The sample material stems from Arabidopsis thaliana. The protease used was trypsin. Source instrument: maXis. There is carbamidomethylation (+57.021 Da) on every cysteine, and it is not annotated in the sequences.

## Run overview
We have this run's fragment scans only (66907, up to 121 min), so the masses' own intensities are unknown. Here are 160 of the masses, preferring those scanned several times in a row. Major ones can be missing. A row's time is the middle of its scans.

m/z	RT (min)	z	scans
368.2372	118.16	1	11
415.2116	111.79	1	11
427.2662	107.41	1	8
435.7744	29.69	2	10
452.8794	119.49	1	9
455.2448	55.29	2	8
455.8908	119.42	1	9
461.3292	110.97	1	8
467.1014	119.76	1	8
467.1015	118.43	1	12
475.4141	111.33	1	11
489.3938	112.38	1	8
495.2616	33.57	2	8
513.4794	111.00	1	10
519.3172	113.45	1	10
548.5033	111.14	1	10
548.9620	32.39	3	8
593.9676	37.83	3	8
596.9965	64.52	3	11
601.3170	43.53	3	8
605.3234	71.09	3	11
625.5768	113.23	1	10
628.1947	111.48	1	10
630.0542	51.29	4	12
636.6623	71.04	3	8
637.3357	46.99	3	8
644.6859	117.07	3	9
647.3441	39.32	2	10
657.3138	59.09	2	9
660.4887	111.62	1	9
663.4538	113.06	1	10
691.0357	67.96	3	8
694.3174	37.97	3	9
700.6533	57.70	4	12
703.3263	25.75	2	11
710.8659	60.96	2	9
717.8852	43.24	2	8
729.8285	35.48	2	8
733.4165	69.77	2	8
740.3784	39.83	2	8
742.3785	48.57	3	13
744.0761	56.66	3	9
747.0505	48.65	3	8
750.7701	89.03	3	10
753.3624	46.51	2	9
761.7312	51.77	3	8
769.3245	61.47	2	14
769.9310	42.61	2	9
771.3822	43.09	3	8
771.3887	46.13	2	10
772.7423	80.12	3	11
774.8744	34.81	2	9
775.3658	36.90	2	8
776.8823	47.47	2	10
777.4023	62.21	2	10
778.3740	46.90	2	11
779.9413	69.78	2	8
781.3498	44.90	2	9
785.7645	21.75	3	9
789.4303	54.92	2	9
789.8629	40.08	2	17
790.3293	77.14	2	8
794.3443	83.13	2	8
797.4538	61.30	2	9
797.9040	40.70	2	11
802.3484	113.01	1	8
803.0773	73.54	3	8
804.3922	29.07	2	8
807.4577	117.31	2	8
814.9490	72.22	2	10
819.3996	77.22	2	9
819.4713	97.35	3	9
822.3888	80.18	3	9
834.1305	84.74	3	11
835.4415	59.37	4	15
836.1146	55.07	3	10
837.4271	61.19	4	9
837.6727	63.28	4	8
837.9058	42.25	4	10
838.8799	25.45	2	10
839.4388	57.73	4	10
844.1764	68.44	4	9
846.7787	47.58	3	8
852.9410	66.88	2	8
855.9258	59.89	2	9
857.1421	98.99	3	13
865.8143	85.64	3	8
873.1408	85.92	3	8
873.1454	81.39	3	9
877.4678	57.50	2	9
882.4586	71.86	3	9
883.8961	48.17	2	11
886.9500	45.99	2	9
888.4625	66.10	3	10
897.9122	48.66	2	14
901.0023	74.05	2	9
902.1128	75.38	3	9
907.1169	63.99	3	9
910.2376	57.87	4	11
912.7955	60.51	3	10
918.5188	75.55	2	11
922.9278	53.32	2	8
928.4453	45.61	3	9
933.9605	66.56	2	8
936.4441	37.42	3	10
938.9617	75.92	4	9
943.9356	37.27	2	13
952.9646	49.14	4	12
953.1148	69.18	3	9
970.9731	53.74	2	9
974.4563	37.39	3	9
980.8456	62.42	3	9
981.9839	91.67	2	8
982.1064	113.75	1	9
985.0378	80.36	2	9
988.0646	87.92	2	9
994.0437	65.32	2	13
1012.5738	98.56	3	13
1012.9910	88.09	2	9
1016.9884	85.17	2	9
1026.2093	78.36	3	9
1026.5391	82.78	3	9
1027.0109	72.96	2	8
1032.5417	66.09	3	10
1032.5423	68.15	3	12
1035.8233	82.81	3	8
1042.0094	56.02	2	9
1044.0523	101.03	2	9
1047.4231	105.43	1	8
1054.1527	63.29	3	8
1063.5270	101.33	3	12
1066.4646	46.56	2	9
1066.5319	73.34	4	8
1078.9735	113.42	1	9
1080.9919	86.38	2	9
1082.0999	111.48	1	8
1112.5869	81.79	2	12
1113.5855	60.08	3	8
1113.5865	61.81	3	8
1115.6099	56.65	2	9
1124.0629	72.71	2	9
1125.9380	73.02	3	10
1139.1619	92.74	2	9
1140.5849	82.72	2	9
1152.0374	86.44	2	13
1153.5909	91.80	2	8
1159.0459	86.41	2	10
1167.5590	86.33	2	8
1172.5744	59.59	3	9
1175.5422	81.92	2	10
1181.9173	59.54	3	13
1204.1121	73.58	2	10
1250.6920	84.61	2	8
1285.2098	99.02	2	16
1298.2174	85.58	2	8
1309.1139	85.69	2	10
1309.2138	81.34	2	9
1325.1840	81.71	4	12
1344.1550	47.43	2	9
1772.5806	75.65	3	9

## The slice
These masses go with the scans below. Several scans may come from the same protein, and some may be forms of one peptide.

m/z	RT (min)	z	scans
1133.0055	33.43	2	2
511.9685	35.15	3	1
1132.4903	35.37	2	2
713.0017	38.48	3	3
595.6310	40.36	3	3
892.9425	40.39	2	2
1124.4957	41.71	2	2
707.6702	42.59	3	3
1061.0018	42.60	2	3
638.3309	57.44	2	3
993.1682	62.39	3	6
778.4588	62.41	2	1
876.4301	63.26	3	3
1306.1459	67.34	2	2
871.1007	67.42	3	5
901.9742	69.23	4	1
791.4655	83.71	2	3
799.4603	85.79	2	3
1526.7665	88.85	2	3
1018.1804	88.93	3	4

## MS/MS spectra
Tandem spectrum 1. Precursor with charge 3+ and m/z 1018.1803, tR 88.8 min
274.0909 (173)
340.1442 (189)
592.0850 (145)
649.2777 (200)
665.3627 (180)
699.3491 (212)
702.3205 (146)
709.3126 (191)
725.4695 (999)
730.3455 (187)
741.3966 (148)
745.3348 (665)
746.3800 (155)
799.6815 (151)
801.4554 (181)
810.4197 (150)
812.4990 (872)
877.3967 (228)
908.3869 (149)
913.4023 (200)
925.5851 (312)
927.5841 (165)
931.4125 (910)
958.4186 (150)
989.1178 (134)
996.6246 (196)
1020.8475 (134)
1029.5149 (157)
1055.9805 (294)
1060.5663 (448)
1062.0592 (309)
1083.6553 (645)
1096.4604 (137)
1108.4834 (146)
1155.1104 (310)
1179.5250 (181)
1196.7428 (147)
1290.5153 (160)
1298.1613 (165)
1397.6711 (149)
Annotated peaks:
725.4695  y6+
745.3348  b8+
812.4990  y7+
913.4023  b9-H2O+
925.5851  y8+
931.4125  b9+
996.6246  y9+
1083.6553  y10+
1196.7428  y11+
Rank 1: DSASVADVWPSTSAFDGYLSALSPIQLVR
Conf.: 90%
Next best: n/a
From: TBCC domain-containing protein 1 (AT9943_LOCUS9212, A0A7G2ED75)

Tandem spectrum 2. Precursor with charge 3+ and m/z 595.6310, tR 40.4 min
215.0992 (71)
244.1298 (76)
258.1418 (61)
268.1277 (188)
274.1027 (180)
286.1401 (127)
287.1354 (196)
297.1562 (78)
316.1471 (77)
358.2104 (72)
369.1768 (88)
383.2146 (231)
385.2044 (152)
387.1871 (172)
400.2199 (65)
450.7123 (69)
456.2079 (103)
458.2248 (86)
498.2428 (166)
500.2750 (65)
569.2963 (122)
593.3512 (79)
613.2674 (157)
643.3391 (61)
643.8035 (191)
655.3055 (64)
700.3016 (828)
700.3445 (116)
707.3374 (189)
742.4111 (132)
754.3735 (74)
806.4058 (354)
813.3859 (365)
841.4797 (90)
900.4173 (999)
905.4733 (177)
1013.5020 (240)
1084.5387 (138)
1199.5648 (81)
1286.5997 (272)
Annotated peaks:
244.1298  b3+
274.1027  internal SDA
287.1354  internal GSAA
297.1562  b4-H2O+
383.2146  y3+
387.1871  internal AISD
450.7123  y8++
498.2428  y4+
613.2674  y5+
643.8035  y12++
700.3016  y6+
700.3445  y13++
754.3735  b9-H2O+
813.3859  y7+
900.4173  y8+
1013.5020  y9+
1084.5387  y10+
1199.5648  y11+
1286.5997  y12+
Rank 1: VGSAAISDALSISDDHAR
Conf.: 99%
Next best: n/a
From: TBCC domain-containing protein 1 (AT9943_LOCUS9212, A0A7G2ED75)

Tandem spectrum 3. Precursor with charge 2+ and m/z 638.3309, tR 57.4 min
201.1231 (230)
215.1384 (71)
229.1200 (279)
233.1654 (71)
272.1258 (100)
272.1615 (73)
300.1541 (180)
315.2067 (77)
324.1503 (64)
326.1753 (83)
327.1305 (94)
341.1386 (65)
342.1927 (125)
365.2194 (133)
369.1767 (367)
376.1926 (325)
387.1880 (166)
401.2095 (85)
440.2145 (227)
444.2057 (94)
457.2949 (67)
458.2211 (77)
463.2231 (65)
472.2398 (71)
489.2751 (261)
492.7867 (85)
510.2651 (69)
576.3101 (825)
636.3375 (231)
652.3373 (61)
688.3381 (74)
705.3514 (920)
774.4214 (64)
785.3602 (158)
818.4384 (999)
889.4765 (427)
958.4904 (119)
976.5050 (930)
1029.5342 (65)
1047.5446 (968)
Annotated peaks:
201.1231  a2+
229.1200  b2+
272.1615  a3+
300.1541  b3+
369.1767  b4-H2O+
376.1926  y3+
387.1880  b4+
401.2095  y7-NH3++
440.2145  b5-H2O+
458.2211  b5+
489.2751  y4+
576.3101  y5+
688.3381  y6-NH3+
705.3514  y6+
818.4384  y7+
889.4765  y8+
958.4904  y9-H2O+
976.5050  y9+
1029.5342  y10-H2O+
1047.5446  y10+
Rank 1: DIASALESISNR
Conf.: 99%
Next best: n/a
From: TBCC domain-containing protein 1 (AT9943_LOCUS9212, A0A7G2ED75)

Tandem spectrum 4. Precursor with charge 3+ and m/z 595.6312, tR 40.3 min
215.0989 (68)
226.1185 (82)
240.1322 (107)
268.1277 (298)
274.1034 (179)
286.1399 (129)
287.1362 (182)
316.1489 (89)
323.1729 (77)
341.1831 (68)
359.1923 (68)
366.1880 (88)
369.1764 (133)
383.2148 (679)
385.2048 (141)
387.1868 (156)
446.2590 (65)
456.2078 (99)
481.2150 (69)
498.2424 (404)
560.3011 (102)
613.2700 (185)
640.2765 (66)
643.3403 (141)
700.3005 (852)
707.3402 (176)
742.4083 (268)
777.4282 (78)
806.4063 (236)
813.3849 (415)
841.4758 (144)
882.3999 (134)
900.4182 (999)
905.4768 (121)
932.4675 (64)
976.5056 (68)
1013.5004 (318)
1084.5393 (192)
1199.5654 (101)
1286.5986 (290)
The same precursor as scan 2 and at about the same time. Recurring here: that scan's y5+, y6+, y7+, y8+, y9+, y10+, y11+ and y12+.
Annotated peaks:
226.1185  b3-H2O+
274.1034  internal SDA
287.1362  internal GSAA
316.1489  internal ISD
366.1880  y3-NH3+
383.2148  y3+
387.1868  internal AISD
481.2150  y4-NH3+
498.2424  y4+
613.2700  y5+
700.3005  y6+
813.3849  y7+
882.3999  y8-H2O+
900.4182  y8+
1013.5004  y9+
1084.5393  y10+
1199.5654  y11+
1286.5986  y12+
Rank 1: VGSAAISDALSISDDHAR
Conf.: 99%
Next best: n/a
From: TBCC domain-containing protein 1 (AT9943_LOCUS9212, A0A7G2ED75)

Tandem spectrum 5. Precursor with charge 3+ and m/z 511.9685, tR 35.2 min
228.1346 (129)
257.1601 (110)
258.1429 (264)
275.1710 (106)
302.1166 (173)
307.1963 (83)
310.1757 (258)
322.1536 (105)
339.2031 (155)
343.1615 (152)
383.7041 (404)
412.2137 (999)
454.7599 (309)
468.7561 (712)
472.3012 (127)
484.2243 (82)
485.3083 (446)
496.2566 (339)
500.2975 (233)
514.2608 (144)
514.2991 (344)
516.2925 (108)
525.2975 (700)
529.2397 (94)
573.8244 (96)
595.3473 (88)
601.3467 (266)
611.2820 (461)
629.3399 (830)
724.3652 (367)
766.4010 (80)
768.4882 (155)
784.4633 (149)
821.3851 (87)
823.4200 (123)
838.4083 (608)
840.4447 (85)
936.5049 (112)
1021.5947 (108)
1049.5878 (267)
Annotated peaks:
257.1601  y2-H2O+
258.1429  y2-NH3+
275.1710  y2+
339.2031  internal PIQ
383.7041  b6++
412.2137  b7++
468.7561  b8++
472.3012  a4+
485.3083  y4+
500.2975  b4+
516.2925  b9-H2O++
525.2975  b9++
573.8244  b10++
601.3467  a5+
629.3399  b5+
766.4010  b6+
823.4200  b7+
936.5049  b8+
1021.5947  a9+
1049.5878  b9+
Rank 1: RVPFEHGLLPIQK
Conf.: 99%
Next best: n/a
From: TBCC domain-containing protein 1 (AT9943_LOCUS9212, A0A7G2ED75)

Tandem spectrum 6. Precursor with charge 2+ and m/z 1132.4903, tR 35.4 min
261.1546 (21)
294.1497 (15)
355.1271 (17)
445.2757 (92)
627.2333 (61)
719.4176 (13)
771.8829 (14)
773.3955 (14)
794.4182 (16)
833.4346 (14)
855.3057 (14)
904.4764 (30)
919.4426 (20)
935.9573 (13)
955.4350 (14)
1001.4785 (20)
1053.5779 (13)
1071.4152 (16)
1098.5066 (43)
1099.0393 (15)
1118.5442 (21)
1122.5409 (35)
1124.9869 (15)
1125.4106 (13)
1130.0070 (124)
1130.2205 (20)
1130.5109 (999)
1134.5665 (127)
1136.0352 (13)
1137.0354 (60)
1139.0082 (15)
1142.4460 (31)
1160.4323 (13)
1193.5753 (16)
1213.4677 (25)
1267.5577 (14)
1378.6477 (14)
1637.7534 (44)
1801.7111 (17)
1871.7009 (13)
Annotated peaks:
261.1546  y2+
355.1271  b4+
445.2757  y4+
627.2333  b7+
833.4346  y8+
904.4764  y9+
955.4350  y19++
1071.4152  b11+
1122.5409  y11+
1125.4106  b12-NH3+
1142.4460  b12+
1193.5753  y12+
1213.4677  b13+
1637.7534  y16+
1801.7111  b19-H2O+
Rank 1: EN(-17.03)GASNASDQNAAM(+15.99)ADSSVALNK
Conf.: 35%
Next best: something else [65%]
From: TBCC domain-containing protein 1 (AT9943_LOCUS9212, A0A7G2ED75), if the peptide is right

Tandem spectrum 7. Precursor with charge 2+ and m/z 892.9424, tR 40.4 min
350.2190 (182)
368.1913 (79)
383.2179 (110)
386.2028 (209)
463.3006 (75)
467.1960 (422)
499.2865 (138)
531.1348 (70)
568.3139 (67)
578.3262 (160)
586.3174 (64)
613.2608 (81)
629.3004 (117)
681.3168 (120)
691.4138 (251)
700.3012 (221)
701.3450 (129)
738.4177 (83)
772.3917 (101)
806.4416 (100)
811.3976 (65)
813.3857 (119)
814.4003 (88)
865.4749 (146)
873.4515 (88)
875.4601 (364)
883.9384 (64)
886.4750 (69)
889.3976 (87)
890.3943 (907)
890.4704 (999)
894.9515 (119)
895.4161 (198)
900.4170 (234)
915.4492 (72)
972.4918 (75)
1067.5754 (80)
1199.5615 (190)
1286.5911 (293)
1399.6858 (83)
Same neutral mass as scan 2, in a different charge state and at about the same time. Recurring here: that scan's y3+, y5+, y6+, y7+, y8+, y11+ and y12+.
Annotated peaks:
368.1913  b5-H2O+
383.2179  y3+
386.2028  b5+
499.2865  b6+
568.3139  b7-H2O+
586.3174  b7+
613.2608  y5+
700.3012  y6+
701.3450  b8+
772.3917  b9+
813.3857  y7+
883.9384  prec-H2O++
900.4170  y8+
972.4918  b11+
1067.5754  b12-H2O+
1199.5615  y11+
1286.5911  y12+
1399.6858  y13+
Rank 1: VGSAAISDALSISDDHAR
Conf.: 99%
Next best: n/a
From: TBCC domain-containing protein 1 (AT9943_LOCUS9212, A0A7G2ED75)

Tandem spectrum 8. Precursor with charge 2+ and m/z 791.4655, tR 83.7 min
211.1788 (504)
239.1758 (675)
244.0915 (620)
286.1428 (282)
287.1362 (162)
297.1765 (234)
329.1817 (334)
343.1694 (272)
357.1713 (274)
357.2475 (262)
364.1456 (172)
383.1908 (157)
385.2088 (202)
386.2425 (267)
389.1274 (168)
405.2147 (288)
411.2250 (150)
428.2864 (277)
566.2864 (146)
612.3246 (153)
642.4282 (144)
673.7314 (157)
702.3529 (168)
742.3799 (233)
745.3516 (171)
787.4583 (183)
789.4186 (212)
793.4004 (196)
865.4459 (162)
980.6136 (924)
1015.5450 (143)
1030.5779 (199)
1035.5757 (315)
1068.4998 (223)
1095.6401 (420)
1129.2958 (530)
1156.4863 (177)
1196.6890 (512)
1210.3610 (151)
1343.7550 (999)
Annotated peaks:
211.1788  a2+
239.1758  b2+
357.2475  y3+
386.2425  b3+
428.2864  y4+
980.6136  y9+
1095.6401  y10+
1196.6890  y11+
1343.7550  y12+
Rank 1: (+26.02)-LVFTDPIQTLAPIK
Conf.: 80%
Next best: something else [20%]
From: TBCC domain-containing protein 1 (AT9943_LOCUS9212, A0A7G2ED75), if the peptide is right

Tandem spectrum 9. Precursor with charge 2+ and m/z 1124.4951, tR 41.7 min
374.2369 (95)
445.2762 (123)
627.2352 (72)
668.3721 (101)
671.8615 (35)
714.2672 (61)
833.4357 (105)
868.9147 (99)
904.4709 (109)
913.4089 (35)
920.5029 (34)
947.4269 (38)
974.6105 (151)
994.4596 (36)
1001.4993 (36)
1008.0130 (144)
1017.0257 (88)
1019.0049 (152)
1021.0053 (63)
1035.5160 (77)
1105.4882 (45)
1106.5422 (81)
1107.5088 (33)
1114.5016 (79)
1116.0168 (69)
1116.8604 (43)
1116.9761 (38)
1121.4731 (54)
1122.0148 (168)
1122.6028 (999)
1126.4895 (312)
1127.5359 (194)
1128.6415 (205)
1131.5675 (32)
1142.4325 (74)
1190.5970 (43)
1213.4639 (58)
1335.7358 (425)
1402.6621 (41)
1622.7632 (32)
Annotated peaks:
374.2369  y3+
445.2762  y4+
627.2352  b7+
714.2672  b8+
833.4357  y8+
904.4709  y9+
947.4269  y19++
1035.5160  y10+
1106.5422  y11+
1142.4325  b12+
1213.4639  b13+
1402.6621  y14-NH3+
Rank 1: EN(-17.03)GASNASDQNAAMADSSVALNK
Conf.: 25%
Next best: ENGASN(-17.03)ASDQNAAMADSSVALNK [5%]; something else [70%]
The fragments leave the site open.
From: TBCC domain-containing protein 1 (AT9943_LOCUS9212, A0A7G2ED75), if the peptide is right

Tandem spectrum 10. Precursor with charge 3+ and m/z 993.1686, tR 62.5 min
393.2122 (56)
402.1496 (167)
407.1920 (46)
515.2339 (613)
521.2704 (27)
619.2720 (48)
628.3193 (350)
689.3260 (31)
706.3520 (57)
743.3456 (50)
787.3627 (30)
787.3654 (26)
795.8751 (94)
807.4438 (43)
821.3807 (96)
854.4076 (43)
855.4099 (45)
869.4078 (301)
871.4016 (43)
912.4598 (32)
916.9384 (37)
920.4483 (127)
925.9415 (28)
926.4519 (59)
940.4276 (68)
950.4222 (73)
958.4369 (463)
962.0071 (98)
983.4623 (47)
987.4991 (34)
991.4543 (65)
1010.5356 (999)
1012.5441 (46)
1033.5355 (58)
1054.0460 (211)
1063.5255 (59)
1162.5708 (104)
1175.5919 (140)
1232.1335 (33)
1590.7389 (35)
Annotated peaks:
402.1496  b3+
407.1920  internal PPPD
515.2339  b4+
619.2720  internal PPPDPD
628.3193  b5+
743.3456  b6+
807.4438  y14++
871.4016  b7+
940.4276  b8-H2O+
958.4369  b8+
962.0071  y17++
987.4991  prec-NH3+++
1010.5356  y18++
1054.0460  y19++
1175.5919  y21++
1232.1335  y22++
Rank 1: (+42.01)-TEELIDQSPPPDPDPIQNSNLIIHPR
Conf.: 90%
Next best: n/a
From: TBCC domain-containing protein 1 (AT9943_LOCUS9212, A0A7G2ED75)

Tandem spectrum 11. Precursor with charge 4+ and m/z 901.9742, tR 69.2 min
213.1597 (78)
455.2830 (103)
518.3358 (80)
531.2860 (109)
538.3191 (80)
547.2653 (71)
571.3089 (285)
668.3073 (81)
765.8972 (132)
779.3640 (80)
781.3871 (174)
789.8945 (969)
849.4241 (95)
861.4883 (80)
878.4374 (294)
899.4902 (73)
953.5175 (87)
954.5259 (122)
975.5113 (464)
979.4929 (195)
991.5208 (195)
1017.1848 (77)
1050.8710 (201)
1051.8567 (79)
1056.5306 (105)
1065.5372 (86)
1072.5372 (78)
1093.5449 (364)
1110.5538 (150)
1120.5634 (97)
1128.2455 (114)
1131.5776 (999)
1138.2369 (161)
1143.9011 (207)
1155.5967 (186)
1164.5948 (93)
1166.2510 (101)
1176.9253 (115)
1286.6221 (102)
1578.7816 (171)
Annotated peaks:
213.1597  b2+
455.2830  b4+
531.2860  y5+
538.3191  b5-H2O+
849.4241  b15++
954.5259  y18++
979.4929  y27+++
1017.1848  y28+++
1050.8710  y29+++
1131.5776  y31+++
1164.5948  y32+++
1286.6221  y12+
Rank 1: LVLETLSSVLHCETDPLVLAKPEEVDSVGADLR
Conf.: 90%
Next best: n/a
From: TBCC domain-containing protein 1 (AT9943_LOCUS9212, A0A7G2ED75)

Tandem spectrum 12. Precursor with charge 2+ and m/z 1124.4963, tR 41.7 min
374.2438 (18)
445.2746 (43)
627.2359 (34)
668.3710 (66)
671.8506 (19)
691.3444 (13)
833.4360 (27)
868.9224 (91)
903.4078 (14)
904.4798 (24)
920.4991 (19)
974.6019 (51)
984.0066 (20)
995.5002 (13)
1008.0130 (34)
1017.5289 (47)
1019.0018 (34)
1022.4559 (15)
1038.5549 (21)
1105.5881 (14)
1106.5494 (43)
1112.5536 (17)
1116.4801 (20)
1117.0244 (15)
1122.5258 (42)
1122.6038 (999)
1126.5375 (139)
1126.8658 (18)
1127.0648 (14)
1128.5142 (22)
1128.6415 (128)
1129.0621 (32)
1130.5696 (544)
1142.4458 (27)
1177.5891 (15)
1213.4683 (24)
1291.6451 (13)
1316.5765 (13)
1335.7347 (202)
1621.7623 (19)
Annotated peaks:
374.2438  y3+
445.2746  y4+
627.2359  b7+
833.4360  y8+
904.4798  y9+
1106.5494  y11+
1142.4458  b12+
1177.5891  y12+
1213.4683  b13+
1291.6451  y13+
1621.7623  y16+
Rank 1: ENGASN(-17.03)ASDQNAAMADSSVALNK
Conf.: 20%
Next best: EN(-17.03)GASNASDQNAAMADSSVALNK [15%]; something else [65%]
The fragments leave the site open.
From: TBCC domain-containing protein 1 (AT9943_LOCUS9212, A0A7G2ED75), if the peptide is right

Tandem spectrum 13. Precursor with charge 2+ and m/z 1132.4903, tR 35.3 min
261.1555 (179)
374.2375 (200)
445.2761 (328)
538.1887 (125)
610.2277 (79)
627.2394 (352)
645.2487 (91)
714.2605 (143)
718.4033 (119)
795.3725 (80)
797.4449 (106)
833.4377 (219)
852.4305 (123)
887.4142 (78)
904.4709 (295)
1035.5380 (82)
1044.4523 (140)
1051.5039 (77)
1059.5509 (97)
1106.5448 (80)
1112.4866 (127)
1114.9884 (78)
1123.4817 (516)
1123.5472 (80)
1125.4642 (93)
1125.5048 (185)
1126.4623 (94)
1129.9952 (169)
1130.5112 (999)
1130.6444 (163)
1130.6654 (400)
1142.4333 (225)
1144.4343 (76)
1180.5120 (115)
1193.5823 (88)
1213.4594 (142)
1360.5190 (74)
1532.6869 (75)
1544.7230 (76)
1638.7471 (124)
Annotated peaks:
261.1555  y2+
374.2375  y3+
445.2761  y4+
538.1887  b6-H2O+
627.2394  b7+
714.2605  b8+
718.4033  y7+
833.4377  y8+
904.4709  y9+
1051.5039  y10+
1123.4817  prec-H2O++
1142.4333  b12+
1193.5823  y12+
1213.4594  b13+
1360.5190  b14+
1532.6869  y15-H2O+
Rank 1: ENGASN(-17.03)ASDQNAAM(+15.99)ADSSVALNK
Conf.: 35%
Next best: EN(-17.03)GASNASDQNAAM(+15.99)ADSSVALNK [30%]; something else [35%]
The fragments leave the site open.
From: TBCC domain-containing protein 1 (AT9943_LOCUS9212, A0A7G2ED75), if the peptide is right

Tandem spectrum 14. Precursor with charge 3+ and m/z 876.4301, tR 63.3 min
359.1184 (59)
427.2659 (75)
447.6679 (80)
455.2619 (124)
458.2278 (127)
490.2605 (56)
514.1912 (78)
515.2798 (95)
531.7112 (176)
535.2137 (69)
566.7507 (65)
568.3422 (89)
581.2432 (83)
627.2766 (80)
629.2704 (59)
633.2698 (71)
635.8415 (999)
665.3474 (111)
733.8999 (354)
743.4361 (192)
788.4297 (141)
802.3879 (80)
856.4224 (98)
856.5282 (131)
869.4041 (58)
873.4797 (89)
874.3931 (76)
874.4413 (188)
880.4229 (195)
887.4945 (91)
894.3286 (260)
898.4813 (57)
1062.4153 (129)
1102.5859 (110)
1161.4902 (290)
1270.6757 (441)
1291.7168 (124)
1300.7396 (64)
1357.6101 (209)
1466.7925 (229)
Annotated peaks:
535.2137  b5+
627.2766  internal PDM(+15.99)PAV
635.8415  y11++
733.8999  y13++
788.4297  y6+
887.4945  y7+
894.3286  b8+
1062.4153  b10+
1102.5859  y9+
1161.4902  b11+
1270.6757  y11+
1357.6101  b13+
1466.7925  y13+
Rank 1: FANSDPDM(+15.99)PAVPVPASQVNDWLLK
Conf.: 90%
Next best: n/a
From: TBCC domain-containing protein 1 (AT9943_LOCUS9212, A0A7G2ED75)

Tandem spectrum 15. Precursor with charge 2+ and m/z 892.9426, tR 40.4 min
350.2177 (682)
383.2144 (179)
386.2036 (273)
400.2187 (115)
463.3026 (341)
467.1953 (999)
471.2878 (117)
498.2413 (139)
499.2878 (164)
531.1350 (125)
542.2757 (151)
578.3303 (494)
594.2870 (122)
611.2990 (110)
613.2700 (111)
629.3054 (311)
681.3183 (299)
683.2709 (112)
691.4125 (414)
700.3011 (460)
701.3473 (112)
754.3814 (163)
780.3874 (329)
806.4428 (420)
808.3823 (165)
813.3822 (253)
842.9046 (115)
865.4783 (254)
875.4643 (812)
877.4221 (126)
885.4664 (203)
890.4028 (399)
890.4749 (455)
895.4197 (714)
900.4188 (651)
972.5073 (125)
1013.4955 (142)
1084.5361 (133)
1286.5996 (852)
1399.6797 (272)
Same precursor as scan 7 and at about the same time. Shared peaks include that scan's b11+, y3+, y5+, y6+, y7+, y8+, y12+ and y13+.
Annotated peaks:
383.2144  y3+
386.2036  b5+
498.2413  y4+
499.2878  b6+
613.2700  y5+
683.2709  y6-NH3+
700.3011  y6+
701.3473  b8+
754.3814  b9-H2O+
813.3822  y7+
885.4664  b10+
900.4188  y8+
972.5073  b11+
1013.4955  y9+
1084.5361  y10+
1286.5996  y12+
1399.6797  y13+
Rank 1: VGSAAISDALSISDDHAR
Conf.: 99%
Next best: n/a
From: TBCC domain-containing protein 1 (AT9943_LOCUS9212, A0A7G2ED75)

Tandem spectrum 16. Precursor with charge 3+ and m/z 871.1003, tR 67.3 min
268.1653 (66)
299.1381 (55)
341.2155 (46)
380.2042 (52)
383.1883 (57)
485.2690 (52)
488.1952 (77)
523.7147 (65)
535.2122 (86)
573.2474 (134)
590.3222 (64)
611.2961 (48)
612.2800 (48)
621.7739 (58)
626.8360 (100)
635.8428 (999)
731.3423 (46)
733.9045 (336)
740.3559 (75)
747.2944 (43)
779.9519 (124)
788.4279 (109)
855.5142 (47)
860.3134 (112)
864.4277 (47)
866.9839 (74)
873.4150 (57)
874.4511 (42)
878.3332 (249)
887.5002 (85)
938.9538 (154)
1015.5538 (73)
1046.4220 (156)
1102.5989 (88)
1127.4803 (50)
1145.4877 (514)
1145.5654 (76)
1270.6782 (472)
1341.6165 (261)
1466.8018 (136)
Compared with scan 14, this peptide measures about 15.99 Da lighter. Shared peaks include that scan's b5+, y6+, y7+, y9+, y11+, y11++, y13+ and y13++. Moved by the same mass: that scan's b8+ to 878.3332, b10+ to 1046.4220, b11+ to 1145.4877, b13+ to 1341.6165.
Annotated peaks:
268.1653  internal PAV
535.2122  b5+
626.8360  y11-H2O++
635.8428  y11++
733.9045  y13++
747.2944  b7+
788.4279  y6+
860.3134  b8-H2O+
878.3332  b8+
887.5002  y7+
1015.5538  y8+
1046.4220  b10+
1102.5989  y9+
1127.4803  b11-H2O+
1145.4877  b11+
1270.6782  y11+
1341.6165  b13+
1466.8018  y13+
Rank 1: FANSDPDMPAVPVPASQVNDWLLK
Conf.: 90%
Next best: n/a
From: TBCC domain-containing protein 1 (AT9943_LOCUS9212, A0A7G2ED75)

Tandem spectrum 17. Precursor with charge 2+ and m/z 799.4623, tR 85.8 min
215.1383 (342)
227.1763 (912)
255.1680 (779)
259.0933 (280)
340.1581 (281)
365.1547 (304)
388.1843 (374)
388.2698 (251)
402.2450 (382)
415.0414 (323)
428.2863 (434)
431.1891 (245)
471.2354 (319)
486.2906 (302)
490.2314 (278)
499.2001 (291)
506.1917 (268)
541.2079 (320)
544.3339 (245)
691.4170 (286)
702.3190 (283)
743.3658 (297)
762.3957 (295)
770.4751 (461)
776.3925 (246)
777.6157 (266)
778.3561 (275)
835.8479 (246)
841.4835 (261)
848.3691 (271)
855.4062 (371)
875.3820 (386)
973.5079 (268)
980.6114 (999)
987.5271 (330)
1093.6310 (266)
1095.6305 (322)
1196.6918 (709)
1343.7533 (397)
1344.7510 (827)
Annotated peaks:
227.1763  a2+
255.1680  b2+
402.2450  b3+
428.2863  y4+
770.4751  y7+
980.6114  y9+
1095.6305  y10+
1196.6918  y11+
1343.7533  y12+
Rank 1: (+42.01)-LVFTDPIQTLAPIK
Conf.: 40%
Next best: something else [60%]
From: TBCC domain-containing protein 1 (AT9943_LOCUS9212, A0A7G2ED75), if the peptide is right

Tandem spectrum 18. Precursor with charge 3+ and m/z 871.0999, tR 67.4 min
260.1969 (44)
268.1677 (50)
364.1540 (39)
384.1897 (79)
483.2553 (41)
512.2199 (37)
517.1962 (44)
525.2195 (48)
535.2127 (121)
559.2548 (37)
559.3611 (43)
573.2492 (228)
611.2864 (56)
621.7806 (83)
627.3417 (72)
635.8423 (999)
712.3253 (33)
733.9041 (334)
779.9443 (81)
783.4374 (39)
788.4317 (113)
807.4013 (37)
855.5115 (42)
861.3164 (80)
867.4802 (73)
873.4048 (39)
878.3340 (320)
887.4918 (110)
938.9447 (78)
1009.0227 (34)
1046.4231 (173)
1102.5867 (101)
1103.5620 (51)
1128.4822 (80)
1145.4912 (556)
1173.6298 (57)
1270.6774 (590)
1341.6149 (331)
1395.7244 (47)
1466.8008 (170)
Same precursor as scan 16 and at about the same time. Recurring here: scan 16's b13+, y6+, y7+, y9+, y11+, y11++, y13+ and y13++.
Annotated peaks:
260.1969  y2+
268.1677  internal PAV
384.1897  internal PASQ
483.2553  internal PASQV
512.2199  internal PDMPA
535.2127  b5+
559.3611  y4+
611.2864  internal PDMPAV
635.8423  y11++
733.9041  y13++
783.4374  y14++
788.4317  y6+
867.4802  y16++
878.3340  b8+
887.4918  y7+
1046.4231  b10+
1102.5867  y9+
1145.4912  b11+
1173.6298  y10+
1270.6774  y11+
1341.6149  b13+
1466.8008  y13+
Rank 1: FANSDPDMPAVPVPASQVNDWLLK
Conf.: 90%
Next best: n/a
From: TBCC domain-containing protein 1 (AT9943_LOCUS9212, A0A7G2ED75)

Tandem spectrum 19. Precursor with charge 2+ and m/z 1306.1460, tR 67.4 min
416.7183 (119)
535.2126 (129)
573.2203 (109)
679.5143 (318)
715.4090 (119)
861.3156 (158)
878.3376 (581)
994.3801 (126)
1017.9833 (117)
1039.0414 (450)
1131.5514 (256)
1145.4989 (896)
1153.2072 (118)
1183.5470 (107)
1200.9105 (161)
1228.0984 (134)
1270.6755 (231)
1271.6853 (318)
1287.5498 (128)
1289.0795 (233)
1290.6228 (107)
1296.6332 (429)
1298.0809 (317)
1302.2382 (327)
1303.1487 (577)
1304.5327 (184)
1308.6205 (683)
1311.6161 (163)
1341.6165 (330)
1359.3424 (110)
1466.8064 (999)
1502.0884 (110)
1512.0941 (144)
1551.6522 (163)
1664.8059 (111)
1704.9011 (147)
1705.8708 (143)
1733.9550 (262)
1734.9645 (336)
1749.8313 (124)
Same neutral mass as scan 18, in a different charge state and at about the same time. The peaks in common include that scan's b5+, b8+, b11+, b13+, y11+ and y13+.
Annotated peaks:
535.2126  b5+
861.3156  b8-NH3+
878.3376  b8+
1039.0414  y19++
1131.5514  y21-NH3++
1145.4989  b11+
1270.6755  y11+
1271.6853  y11+ 13C
1341.6165  b13+
1466.8064  y13+
1733.9550  y16+
1734.9645  y16+ 13C
Rank 1: FANSDPDMPAVPVPASQVNDWLLK
Conf.: 60%
Next best: something else [40%]
From: TBCC domain-containing protein 1 (AT9943_LOCUS9212, A0A7G2ED75), if the peptide is right

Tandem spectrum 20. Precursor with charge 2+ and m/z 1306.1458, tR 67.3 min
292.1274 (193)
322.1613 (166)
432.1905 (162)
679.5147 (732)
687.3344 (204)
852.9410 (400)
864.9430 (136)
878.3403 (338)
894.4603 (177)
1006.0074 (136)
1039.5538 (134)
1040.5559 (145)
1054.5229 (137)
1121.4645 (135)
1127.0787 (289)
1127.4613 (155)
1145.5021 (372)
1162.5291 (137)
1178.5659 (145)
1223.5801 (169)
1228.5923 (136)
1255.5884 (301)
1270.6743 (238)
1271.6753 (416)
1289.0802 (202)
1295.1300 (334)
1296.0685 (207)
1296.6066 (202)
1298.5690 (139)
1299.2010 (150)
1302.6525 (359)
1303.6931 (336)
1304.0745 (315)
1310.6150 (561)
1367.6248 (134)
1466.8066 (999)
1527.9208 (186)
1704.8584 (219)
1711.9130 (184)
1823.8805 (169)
Same neutral mass as scan 18, in a different charge state and at about the same time. The peaks in common include scan 18's b8+, b11+, y11+ and y13+.
Annotated peaks:
878.3403  b8+
1145.5021  b11+
1270.6743  y11+
1466.8066  y13+
1823.8805  b18+
Rank 1: FANSDPDMPAVPVPASQVNDWLLK
Conf.: 55%
Next best: something else [45%]
From: TBCC domain-containing protein 1 (AT9943_LOCUS9212, A0A7G2ED75), if the peptide is right

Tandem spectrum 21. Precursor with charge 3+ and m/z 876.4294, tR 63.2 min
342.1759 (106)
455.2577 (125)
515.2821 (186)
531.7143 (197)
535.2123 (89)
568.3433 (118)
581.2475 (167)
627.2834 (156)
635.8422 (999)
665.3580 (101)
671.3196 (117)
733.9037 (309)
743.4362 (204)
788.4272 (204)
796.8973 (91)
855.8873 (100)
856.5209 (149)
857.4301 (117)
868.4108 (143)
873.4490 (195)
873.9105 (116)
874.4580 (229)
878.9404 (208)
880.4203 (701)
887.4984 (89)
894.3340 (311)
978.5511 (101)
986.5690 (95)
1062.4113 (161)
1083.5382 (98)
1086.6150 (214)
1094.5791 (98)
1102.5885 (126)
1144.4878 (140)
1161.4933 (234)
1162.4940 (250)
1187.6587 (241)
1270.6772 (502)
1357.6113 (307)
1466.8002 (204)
The same precursor as scan 14 and at about the same time. Recurring here: that scan's b13+, y6+, y7+, y9+, y11+, y11++, y13+ and y13++.
Annotated peaks:
342.1759  internal QVN
535.2123  b5+
627.2834  internal PDM(+15.99)PAV
635.8422  y11++
733.9037  y13++
788.4272  y6+
887.4984  y7+
894.3340  b8+
1062.4113  b10+
1102.5885  y9+
1161.4933  b11+
1162.4940  b11+ 13C
1270.6772  y11+
1357.6113  b13+
1466.8002  y13+
Rank 1: FANSDPDM(+15.99)PAVPVPASQVNDWLLK
Conf.: 90%
Next best: n/a
From: TBCC domain-containing protein 1 (AT9943_LOCUS9212, A0A7G2ED75)

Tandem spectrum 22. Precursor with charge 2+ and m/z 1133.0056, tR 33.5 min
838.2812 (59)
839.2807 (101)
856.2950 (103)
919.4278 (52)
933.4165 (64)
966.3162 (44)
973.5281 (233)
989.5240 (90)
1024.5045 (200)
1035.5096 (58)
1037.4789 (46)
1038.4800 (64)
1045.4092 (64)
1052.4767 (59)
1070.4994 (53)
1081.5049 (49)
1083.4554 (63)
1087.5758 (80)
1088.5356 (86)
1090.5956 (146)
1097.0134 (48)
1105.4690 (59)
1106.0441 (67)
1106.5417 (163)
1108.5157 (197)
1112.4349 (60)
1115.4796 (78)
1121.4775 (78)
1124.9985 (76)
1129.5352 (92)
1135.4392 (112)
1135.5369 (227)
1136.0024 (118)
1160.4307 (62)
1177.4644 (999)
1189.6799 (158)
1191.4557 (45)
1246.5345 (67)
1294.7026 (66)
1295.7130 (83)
Annotated peaks:
1035.5096  y10+
1088.5356  y11-H2O+
1106.5417  y11+
Rank 1: ENGASNASDQNAAMADSSVALNK
Conf.: 60%
Next best: something else [40%]
From: TBCC domain-containing protein 1 (AT9943_LOCUS9212, A0A7G2ED75), if the peptide is right

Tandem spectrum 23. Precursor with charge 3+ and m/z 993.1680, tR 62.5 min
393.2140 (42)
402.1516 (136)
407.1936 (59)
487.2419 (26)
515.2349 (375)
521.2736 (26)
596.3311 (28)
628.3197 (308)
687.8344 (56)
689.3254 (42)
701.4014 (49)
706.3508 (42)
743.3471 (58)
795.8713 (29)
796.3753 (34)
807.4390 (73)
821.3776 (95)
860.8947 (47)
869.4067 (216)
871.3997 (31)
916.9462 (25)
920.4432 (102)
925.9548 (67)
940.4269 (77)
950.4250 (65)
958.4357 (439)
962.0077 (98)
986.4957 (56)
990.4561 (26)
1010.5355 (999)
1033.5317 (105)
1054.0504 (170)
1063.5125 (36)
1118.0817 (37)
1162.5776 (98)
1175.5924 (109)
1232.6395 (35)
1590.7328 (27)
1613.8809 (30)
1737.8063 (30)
The same precursor as scan 10 and at about the same time. The peaks in common include that scan's b6+, b7+, b8+, y14++, y17++, y18++, y19++ and y21++.
Annotated peaks:
402.1516  b3+
407.1936  internal PPPD
487.2419  a4+
515.2349  b4+
596.3311  y10++
628.3197  b5+
701.4014  y12++
743.3471  b6+
807.4390  y14++
871.3997  b7+
940.4269  b8-H2O+
958.4357  b8+
962.0077  y17++
1010.5355  y18++
1054.0504  y19++
1118.0817  y20++
1175.5924  y21++
1613.8809  y14+
Rank 1: (+42.01)-TEELIDQSPPPDPDPIQNSNLIIHPR
Conf.: 90%
Next best: n/a
From: TBCC domain-containing protein 1 (AT9943_LOCUS9212, A0A7G2ED75)

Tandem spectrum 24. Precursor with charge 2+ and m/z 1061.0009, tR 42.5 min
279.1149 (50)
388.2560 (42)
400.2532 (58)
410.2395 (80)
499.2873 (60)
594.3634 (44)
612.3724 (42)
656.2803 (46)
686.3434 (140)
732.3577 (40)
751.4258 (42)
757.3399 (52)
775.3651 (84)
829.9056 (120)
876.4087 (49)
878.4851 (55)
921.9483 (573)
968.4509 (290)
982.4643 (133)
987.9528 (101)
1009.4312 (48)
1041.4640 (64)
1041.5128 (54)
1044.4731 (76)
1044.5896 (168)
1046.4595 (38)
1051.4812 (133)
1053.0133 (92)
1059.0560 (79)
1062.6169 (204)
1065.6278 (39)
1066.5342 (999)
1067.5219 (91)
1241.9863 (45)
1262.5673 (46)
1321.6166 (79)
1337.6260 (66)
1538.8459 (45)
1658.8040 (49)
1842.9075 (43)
Annotated peaks:
279.1149  b2+
388.2560  y3+
829.9056  y14++
921.9483  y16++
987.9528  b17++
1658.8040  y14+
1842.9075  y16+
Rank 1: FMPSPTDEEAHQLSYLQK
Conf.: 90%
Next best: n/a
From: TBCC domain-containing protein 1 (AT9943_LOCUS9212, A0A7G2ED75)

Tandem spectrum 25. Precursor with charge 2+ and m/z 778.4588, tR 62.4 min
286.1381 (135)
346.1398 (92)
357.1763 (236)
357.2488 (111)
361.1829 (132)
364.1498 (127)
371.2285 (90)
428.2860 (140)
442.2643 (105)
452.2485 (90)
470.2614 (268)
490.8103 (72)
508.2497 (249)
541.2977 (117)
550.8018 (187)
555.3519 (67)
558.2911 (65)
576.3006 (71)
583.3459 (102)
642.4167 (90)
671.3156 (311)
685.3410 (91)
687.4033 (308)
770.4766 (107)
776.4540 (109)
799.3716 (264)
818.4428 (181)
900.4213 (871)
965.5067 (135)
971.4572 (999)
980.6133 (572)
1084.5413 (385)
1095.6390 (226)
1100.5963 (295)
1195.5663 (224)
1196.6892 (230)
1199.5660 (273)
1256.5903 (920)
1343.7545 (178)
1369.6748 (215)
Annotated peaks:
357.2488  y3+
428.2860  y4+
490.8103  y9++
558.2911  b5-H2O+
576.3006  b5+
642.4167  y6+
770.4766  y7+
980.6133  y9+
1095.6390  y10+
1196.6892  y11+
1343.7545  y12+
Rank 1: LVFTDPIQTLAPIK
Conf.: 99%
Next best: n/a
From: TBCC domain-containing protein 1 (AT9943_LOCUS9212, A0A7G2ED75)
Likely interfering peptide: LAIGDLATQYFADR (2+), giving y3+ 361.1829, b5+ 470.2614, y4+ 508.2497, b6+ 583.3459, y5+ 671.3156, y6+ 799.3716, y7+ 900.4213, y8+ 971.4572, y9+ 1084.5413, y10+ 1199.5660, y11+ 1256.5903, y12+ 1369.6748

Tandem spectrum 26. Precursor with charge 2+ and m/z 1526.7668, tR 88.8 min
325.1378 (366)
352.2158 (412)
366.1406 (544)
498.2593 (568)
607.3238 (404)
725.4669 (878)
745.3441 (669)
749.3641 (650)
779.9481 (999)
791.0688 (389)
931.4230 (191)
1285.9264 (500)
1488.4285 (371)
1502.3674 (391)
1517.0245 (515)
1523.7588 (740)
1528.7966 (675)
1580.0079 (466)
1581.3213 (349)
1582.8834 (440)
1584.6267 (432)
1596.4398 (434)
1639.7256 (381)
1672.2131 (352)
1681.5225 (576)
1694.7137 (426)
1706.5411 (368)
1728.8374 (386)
Same neutral mass as scan 1, in a different charge state and at about the same time. Shared peaks include scan 1's b8+, b9+ and y6+.
Annotated peaks:
725.4669  y6+
745.3441  b8+
931.4230  b9+
Rank 1: DSASVADVWPSTSAFDGYLSALSPIQLVR
Conf.: 60%
Next best: something else [40%]
From: TBCC domain-containing protein 1 (AT9943_LOCUS9212, A0A7G2ED75), if the peptide is right

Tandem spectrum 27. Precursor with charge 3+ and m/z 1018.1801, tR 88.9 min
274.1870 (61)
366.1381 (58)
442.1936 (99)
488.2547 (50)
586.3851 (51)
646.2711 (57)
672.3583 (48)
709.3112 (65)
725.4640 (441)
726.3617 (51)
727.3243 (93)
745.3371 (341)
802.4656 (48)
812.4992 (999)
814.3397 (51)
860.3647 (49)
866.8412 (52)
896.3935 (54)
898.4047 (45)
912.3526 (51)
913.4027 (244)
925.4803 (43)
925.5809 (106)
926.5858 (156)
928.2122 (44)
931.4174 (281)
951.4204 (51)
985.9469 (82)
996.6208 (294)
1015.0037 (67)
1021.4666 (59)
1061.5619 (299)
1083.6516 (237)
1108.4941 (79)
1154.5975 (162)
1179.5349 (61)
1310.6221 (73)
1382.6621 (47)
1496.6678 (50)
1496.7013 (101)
The same precursor as scan 1 and at about the same time. The peaks in common include that scan's b8+, b9+, y6+, y7+, y8+, y9+ and y10+.
Annotated peaks:
274.1870  y2+
442.1936  b5-H2O+
646.2711  b7+
725.4640  y6+
727.3243  b8-H2O+
745.3371  b8+
812.4992  y7+
913.4027  b9-H2O+
925.5809  y8+
931.4174  b9+
996.6208  y9+
1061.5619  y20++
1083.6516  y10+
1154.5975  y21++
Rank 1: DSASVADVWPSTSAFDGYLSALSPIQLVR
Conf.: 90%
Next best: n/a
From: TBCC domain-containing protein 1 (AT9943_LOCUS9212, A0A7G2ED75)

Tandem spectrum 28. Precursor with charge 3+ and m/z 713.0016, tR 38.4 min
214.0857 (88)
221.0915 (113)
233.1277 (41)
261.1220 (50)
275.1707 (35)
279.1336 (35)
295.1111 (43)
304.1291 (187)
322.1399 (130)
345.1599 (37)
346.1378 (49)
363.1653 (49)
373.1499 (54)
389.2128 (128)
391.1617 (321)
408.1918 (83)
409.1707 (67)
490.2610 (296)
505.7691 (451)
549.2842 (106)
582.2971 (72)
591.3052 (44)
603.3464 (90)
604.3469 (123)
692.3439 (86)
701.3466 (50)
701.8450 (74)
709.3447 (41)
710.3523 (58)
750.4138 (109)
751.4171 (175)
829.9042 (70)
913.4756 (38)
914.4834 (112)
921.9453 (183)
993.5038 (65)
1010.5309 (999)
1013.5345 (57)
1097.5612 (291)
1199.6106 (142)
Compared with scan 24, this peptide measures about 16.00 Da heavier. The peaks in common include scan 24's y14++ and y16++. Moved by the same mass: scan 24's b2+ to 295.1111.
Annotated peaks:
275.1707  y2+
295.1111  b2+
829.9042  y14++
921.9453  y16++
1199.6106  y10-NH3+
Rank 1: FM(+15.99)PSPTDEEAHQLSYLQK
Conf.: 60%
Next best: something else [40%]
From: TBCC domain-containing protein 1 (AT9943_LOCUS9212, A0A7G2ED75), if the peptide is right

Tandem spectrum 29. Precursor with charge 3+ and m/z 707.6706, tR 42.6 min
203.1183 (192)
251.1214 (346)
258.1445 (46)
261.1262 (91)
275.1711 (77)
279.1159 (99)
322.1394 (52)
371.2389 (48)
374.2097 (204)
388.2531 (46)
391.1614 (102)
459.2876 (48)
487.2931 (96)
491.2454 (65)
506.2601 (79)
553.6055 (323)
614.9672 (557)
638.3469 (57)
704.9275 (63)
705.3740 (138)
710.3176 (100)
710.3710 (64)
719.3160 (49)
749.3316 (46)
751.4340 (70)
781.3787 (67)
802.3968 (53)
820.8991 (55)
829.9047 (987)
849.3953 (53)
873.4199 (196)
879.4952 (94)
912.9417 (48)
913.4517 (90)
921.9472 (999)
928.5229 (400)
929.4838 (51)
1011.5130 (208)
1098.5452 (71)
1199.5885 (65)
Same neutral mass as scan 24, at another charge and at about the same time. Recurring here: that scan's b2+, y3+, y14++ and y16++.
Annotated peaks:
251.1214  a2+
258.1445  y2-NH3+
275.1711  y2+
279.1159  b2+
388.2531  y3+
614.9672  y16+++
638.3469  y5+
751.4340  y6+
781.3787  y13++
820.8991  y14-H2O++
829.9047  y14++
873.4199  y15++
879.4952  y7+
912.9417  y16-H2O++
921.9472  y16++
Rank 1: FMPSPTDEEAHQLSYLQK
Conf.: 99%
Next best: n/a
From: TBCC domain-containing protein 1 (AT9943_LOCUS9212, A0A7G2ED75)

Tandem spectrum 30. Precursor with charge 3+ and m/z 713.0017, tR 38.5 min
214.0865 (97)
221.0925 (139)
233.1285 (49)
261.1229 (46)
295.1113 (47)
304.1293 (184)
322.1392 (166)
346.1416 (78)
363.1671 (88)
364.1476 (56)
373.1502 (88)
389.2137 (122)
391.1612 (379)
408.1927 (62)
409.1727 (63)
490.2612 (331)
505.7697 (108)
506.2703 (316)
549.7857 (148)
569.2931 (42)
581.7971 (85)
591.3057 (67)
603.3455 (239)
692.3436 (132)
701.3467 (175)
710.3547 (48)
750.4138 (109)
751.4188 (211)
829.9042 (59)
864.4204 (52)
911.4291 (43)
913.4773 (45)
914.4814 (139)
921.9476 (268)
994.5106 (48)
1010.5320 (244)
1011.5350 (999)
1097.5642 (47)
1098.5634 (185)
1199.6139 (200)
Compared with scan 29, the neutral mass is about 15.99 Da heavier. The peaks in common include that scan's y14++ and y16++. Moved by the same mass: that scan's b2+ to 295.1113.
Annotated peaks:
295.1113  b2+
829.9042  y14++
864.4204  y15-H2O++
921.9476  y16++
1199.6139  y10-NH3+
Rank 1: FM(+15.99)PSPTDEEAHQLSYLQK
Conf.: 60%
Next best: something else [40%]
From: TBCC domain-containing protein 1 (AT9943_LOCUS9212, A0A7G2ED75), if the peptide is right

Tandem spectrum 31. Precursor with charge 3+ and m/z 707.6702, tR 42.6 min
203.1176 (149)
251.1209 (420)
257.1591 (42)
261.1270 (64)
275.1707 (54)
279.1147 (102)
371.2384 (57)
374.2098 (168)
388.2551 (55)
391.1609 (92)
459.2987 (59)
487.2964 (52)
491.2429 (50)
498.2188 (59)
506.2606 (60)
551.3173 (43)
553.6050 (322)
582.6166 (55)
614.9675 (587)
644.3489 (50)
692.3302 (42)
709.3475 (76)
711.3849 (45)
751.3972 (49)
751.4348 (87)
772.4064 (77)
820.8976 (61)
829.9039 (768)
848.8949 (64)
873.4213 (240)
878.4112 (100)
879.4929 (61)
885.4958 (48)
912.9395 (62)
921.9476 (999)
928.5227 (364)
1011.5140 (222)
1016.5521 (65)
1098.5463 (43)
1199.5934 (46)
The same precursor as scan 29 and at about the same time. The peaks in common include that scan's y2+, y3+, y6+, y7+, y14++, y15++, y16++ and y16+++.
Annotated peaks:
251.1209  a2+
257.1591  y2-H2O+
275.1707  y2+
279.1147  b2+
388.2551  y3+
498.2188  internal PSPTD
551.3173  y4+
582.6166  y15+++
614.9675  y16+++
751.4348  y6+
820.8976  y14-H2O++
829.9039  y14++
873.4213  y15++
879.4929  y7+
912.9395  y16-H2O++
921.9476  y16++
1016.5521  y8+
Rank 1: FMPSPTDEEAHQLSYLQK
Conf.: 99%
Next best: n/a
From: TBCC domain-containing protein 1 (AT9943_LOCUS9212, A0A7G2ED75)

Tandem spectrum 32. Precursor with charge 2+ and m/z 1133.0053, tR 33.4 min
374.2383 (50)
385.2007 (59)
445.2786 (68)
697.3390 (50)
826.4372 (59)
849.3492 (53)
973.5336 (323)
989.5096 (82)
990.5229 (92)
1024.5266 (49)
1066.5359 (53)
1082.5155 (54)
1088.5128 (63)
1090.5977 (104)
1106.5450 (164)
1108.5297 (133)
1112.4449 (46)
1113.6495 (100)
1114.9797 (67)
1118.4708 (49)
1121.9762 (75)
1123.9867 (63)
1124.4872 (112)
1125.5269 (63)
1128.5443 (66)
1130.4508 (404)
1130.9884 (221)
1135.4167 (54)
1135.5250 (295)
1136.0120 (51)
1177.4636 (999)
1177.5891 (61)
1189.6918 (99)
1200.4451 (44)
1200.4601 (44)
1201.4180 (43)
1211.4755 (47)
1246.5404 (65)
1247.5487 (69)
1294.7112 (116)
Annotated peaks:
374.2383  y3+
445.2786  y4+
1106.5450  y11+
1123.9867  prec-H2O++
1124.4872  prec-NH3++
1177.5891  y12+
Rank 1: ENGASNASDQNAAMADSSVALNK
Conf.: 60%
Next best: something else [40%]
From: TBCC domain-containing protein 1 (AT9943_LOCUS9212, A0A7G2ED75), if the peptide is right

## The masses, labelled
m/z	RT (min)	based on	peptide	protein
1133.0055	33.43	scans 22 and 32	ENGASNASDQNAAMADSSVALNK (uncertain)	TBCC domain-containing protein 1 (A0A7G2ED75), if the peptide is right
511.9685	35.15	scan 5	RVPFEHGLLPIQK	TBCC domain-containing protein 1 (A0A7G2ED75)
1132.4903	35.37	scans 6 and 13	ENGASN(-17.03)ASDQNAAM(+15.99)ADSSVALNK (only a guess)	TBCC domain-containing protein 1 (A0A7G2ED75), if the peptide is right
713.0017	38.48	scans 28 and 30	FM(+15.99)PSPTDEEAHQLSYLQK (uncertain)	TBCC domain-containing protein 1 (A0A7G2ED75), if the peptide is right
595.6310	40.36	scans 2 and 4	VGSAAISDALSISDDHAR	TBCC domain-containing protein 1 (A0A7G2ED75)
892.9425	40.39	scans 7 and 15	VGSAAISDALSISDDHAR	TBCC domain-containing protein 1 (A0A7G2ED75)
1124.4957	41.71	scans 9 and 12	EN(-17.03)GASNASDQNAAMADSSVALNK (only a guess)	TBCC domain-containing protein 1 (A0A7G2ED75), if the peptide is right
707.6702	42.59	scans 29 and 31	FMPSPTDEEAHQLSYLQK	TBCC domain-containing protein 1 (A0A7G2ED75)
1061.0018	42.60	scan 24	FMPSPTDEEAHQLSYLQK	TBCC domain-containing protein 1 (A0A7G2ED75)
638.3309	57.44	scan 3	DIASALESISNR	TBCC domain-containing protein 1 (A0A7G2ED75)
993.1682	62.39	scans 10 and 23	(+42.01)-TEELIDQSPPPDPDPIQNSNLIIHPR	TBCC domain-containing protein 1 (A0A7G2ED75)
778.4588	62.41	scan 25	LVFTDPIQTLAPIK	TBCC domain-containing protein 1 (A0A7G2ED75)
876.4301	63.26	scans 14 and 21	FANSDPDM(+15.99)PAVPVPASQVNDWLLK	TBCC domain-containing protein 1 (A0A7G2ED75)
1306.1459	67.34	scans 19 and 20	FANSDPDMPAVPVPASQVNDWLLK (uncertain)	TBCC domain-containing protein 1 (A0A7G2ED75), if the peptide is right
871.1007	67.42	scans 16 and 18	FANSDPDMPAVPVPASQVNDWLLK	TBCC domain-containing protein 1 (A0A7G2ED75)
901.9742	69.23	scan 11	LVLETLSSVLHCETDPLVLAKPEEVDSVGADLR	TBCC domain-containing protein 1 (A0A7G2ED75)
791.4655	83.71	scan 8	(+26.02)-LVFTDPIQTLAPIK (uncertain)	TBCC domain-containing protein 1 (A0A7G2ED75), if the peptide is right
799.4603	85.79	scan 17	(+42.01)-LVFTDPIQTLAPIK (only a guess)	TBCC domain-containing protein 1 (A0A7G2ED75), if the peptide is right
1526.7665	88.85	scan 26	DSASVADVWPSTSAFDGYLSALSPIQLVR (uncertain)	TBCC domain-containing protein 1 (A0A7G2ED75), if the peptide is right
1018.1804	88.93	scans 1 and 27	DSASVADVWPSTSAFDGYLSALSPIQLVR	TBCC domain-containing protein 1 (A0A7G2ED75)

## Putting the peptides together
- Scans 1, 2, 3, 4, 5, 7, 10, 11, 14, 15, 16, 18, 21, 23, 24, 25, 27, 29 and 31: 9 peptides of TBCC domain-containing protein 1 (AT9943_LOCUS9212, A0A7G2ED75). These scans cover residues 2-54, 66-116, 137-165, 171-188 and 242-277 of its 575 residues. Scans 6, 8, 9, 12, 13, 17, 19, 20, 22, 26, 28, 30 and 32 may belong here too.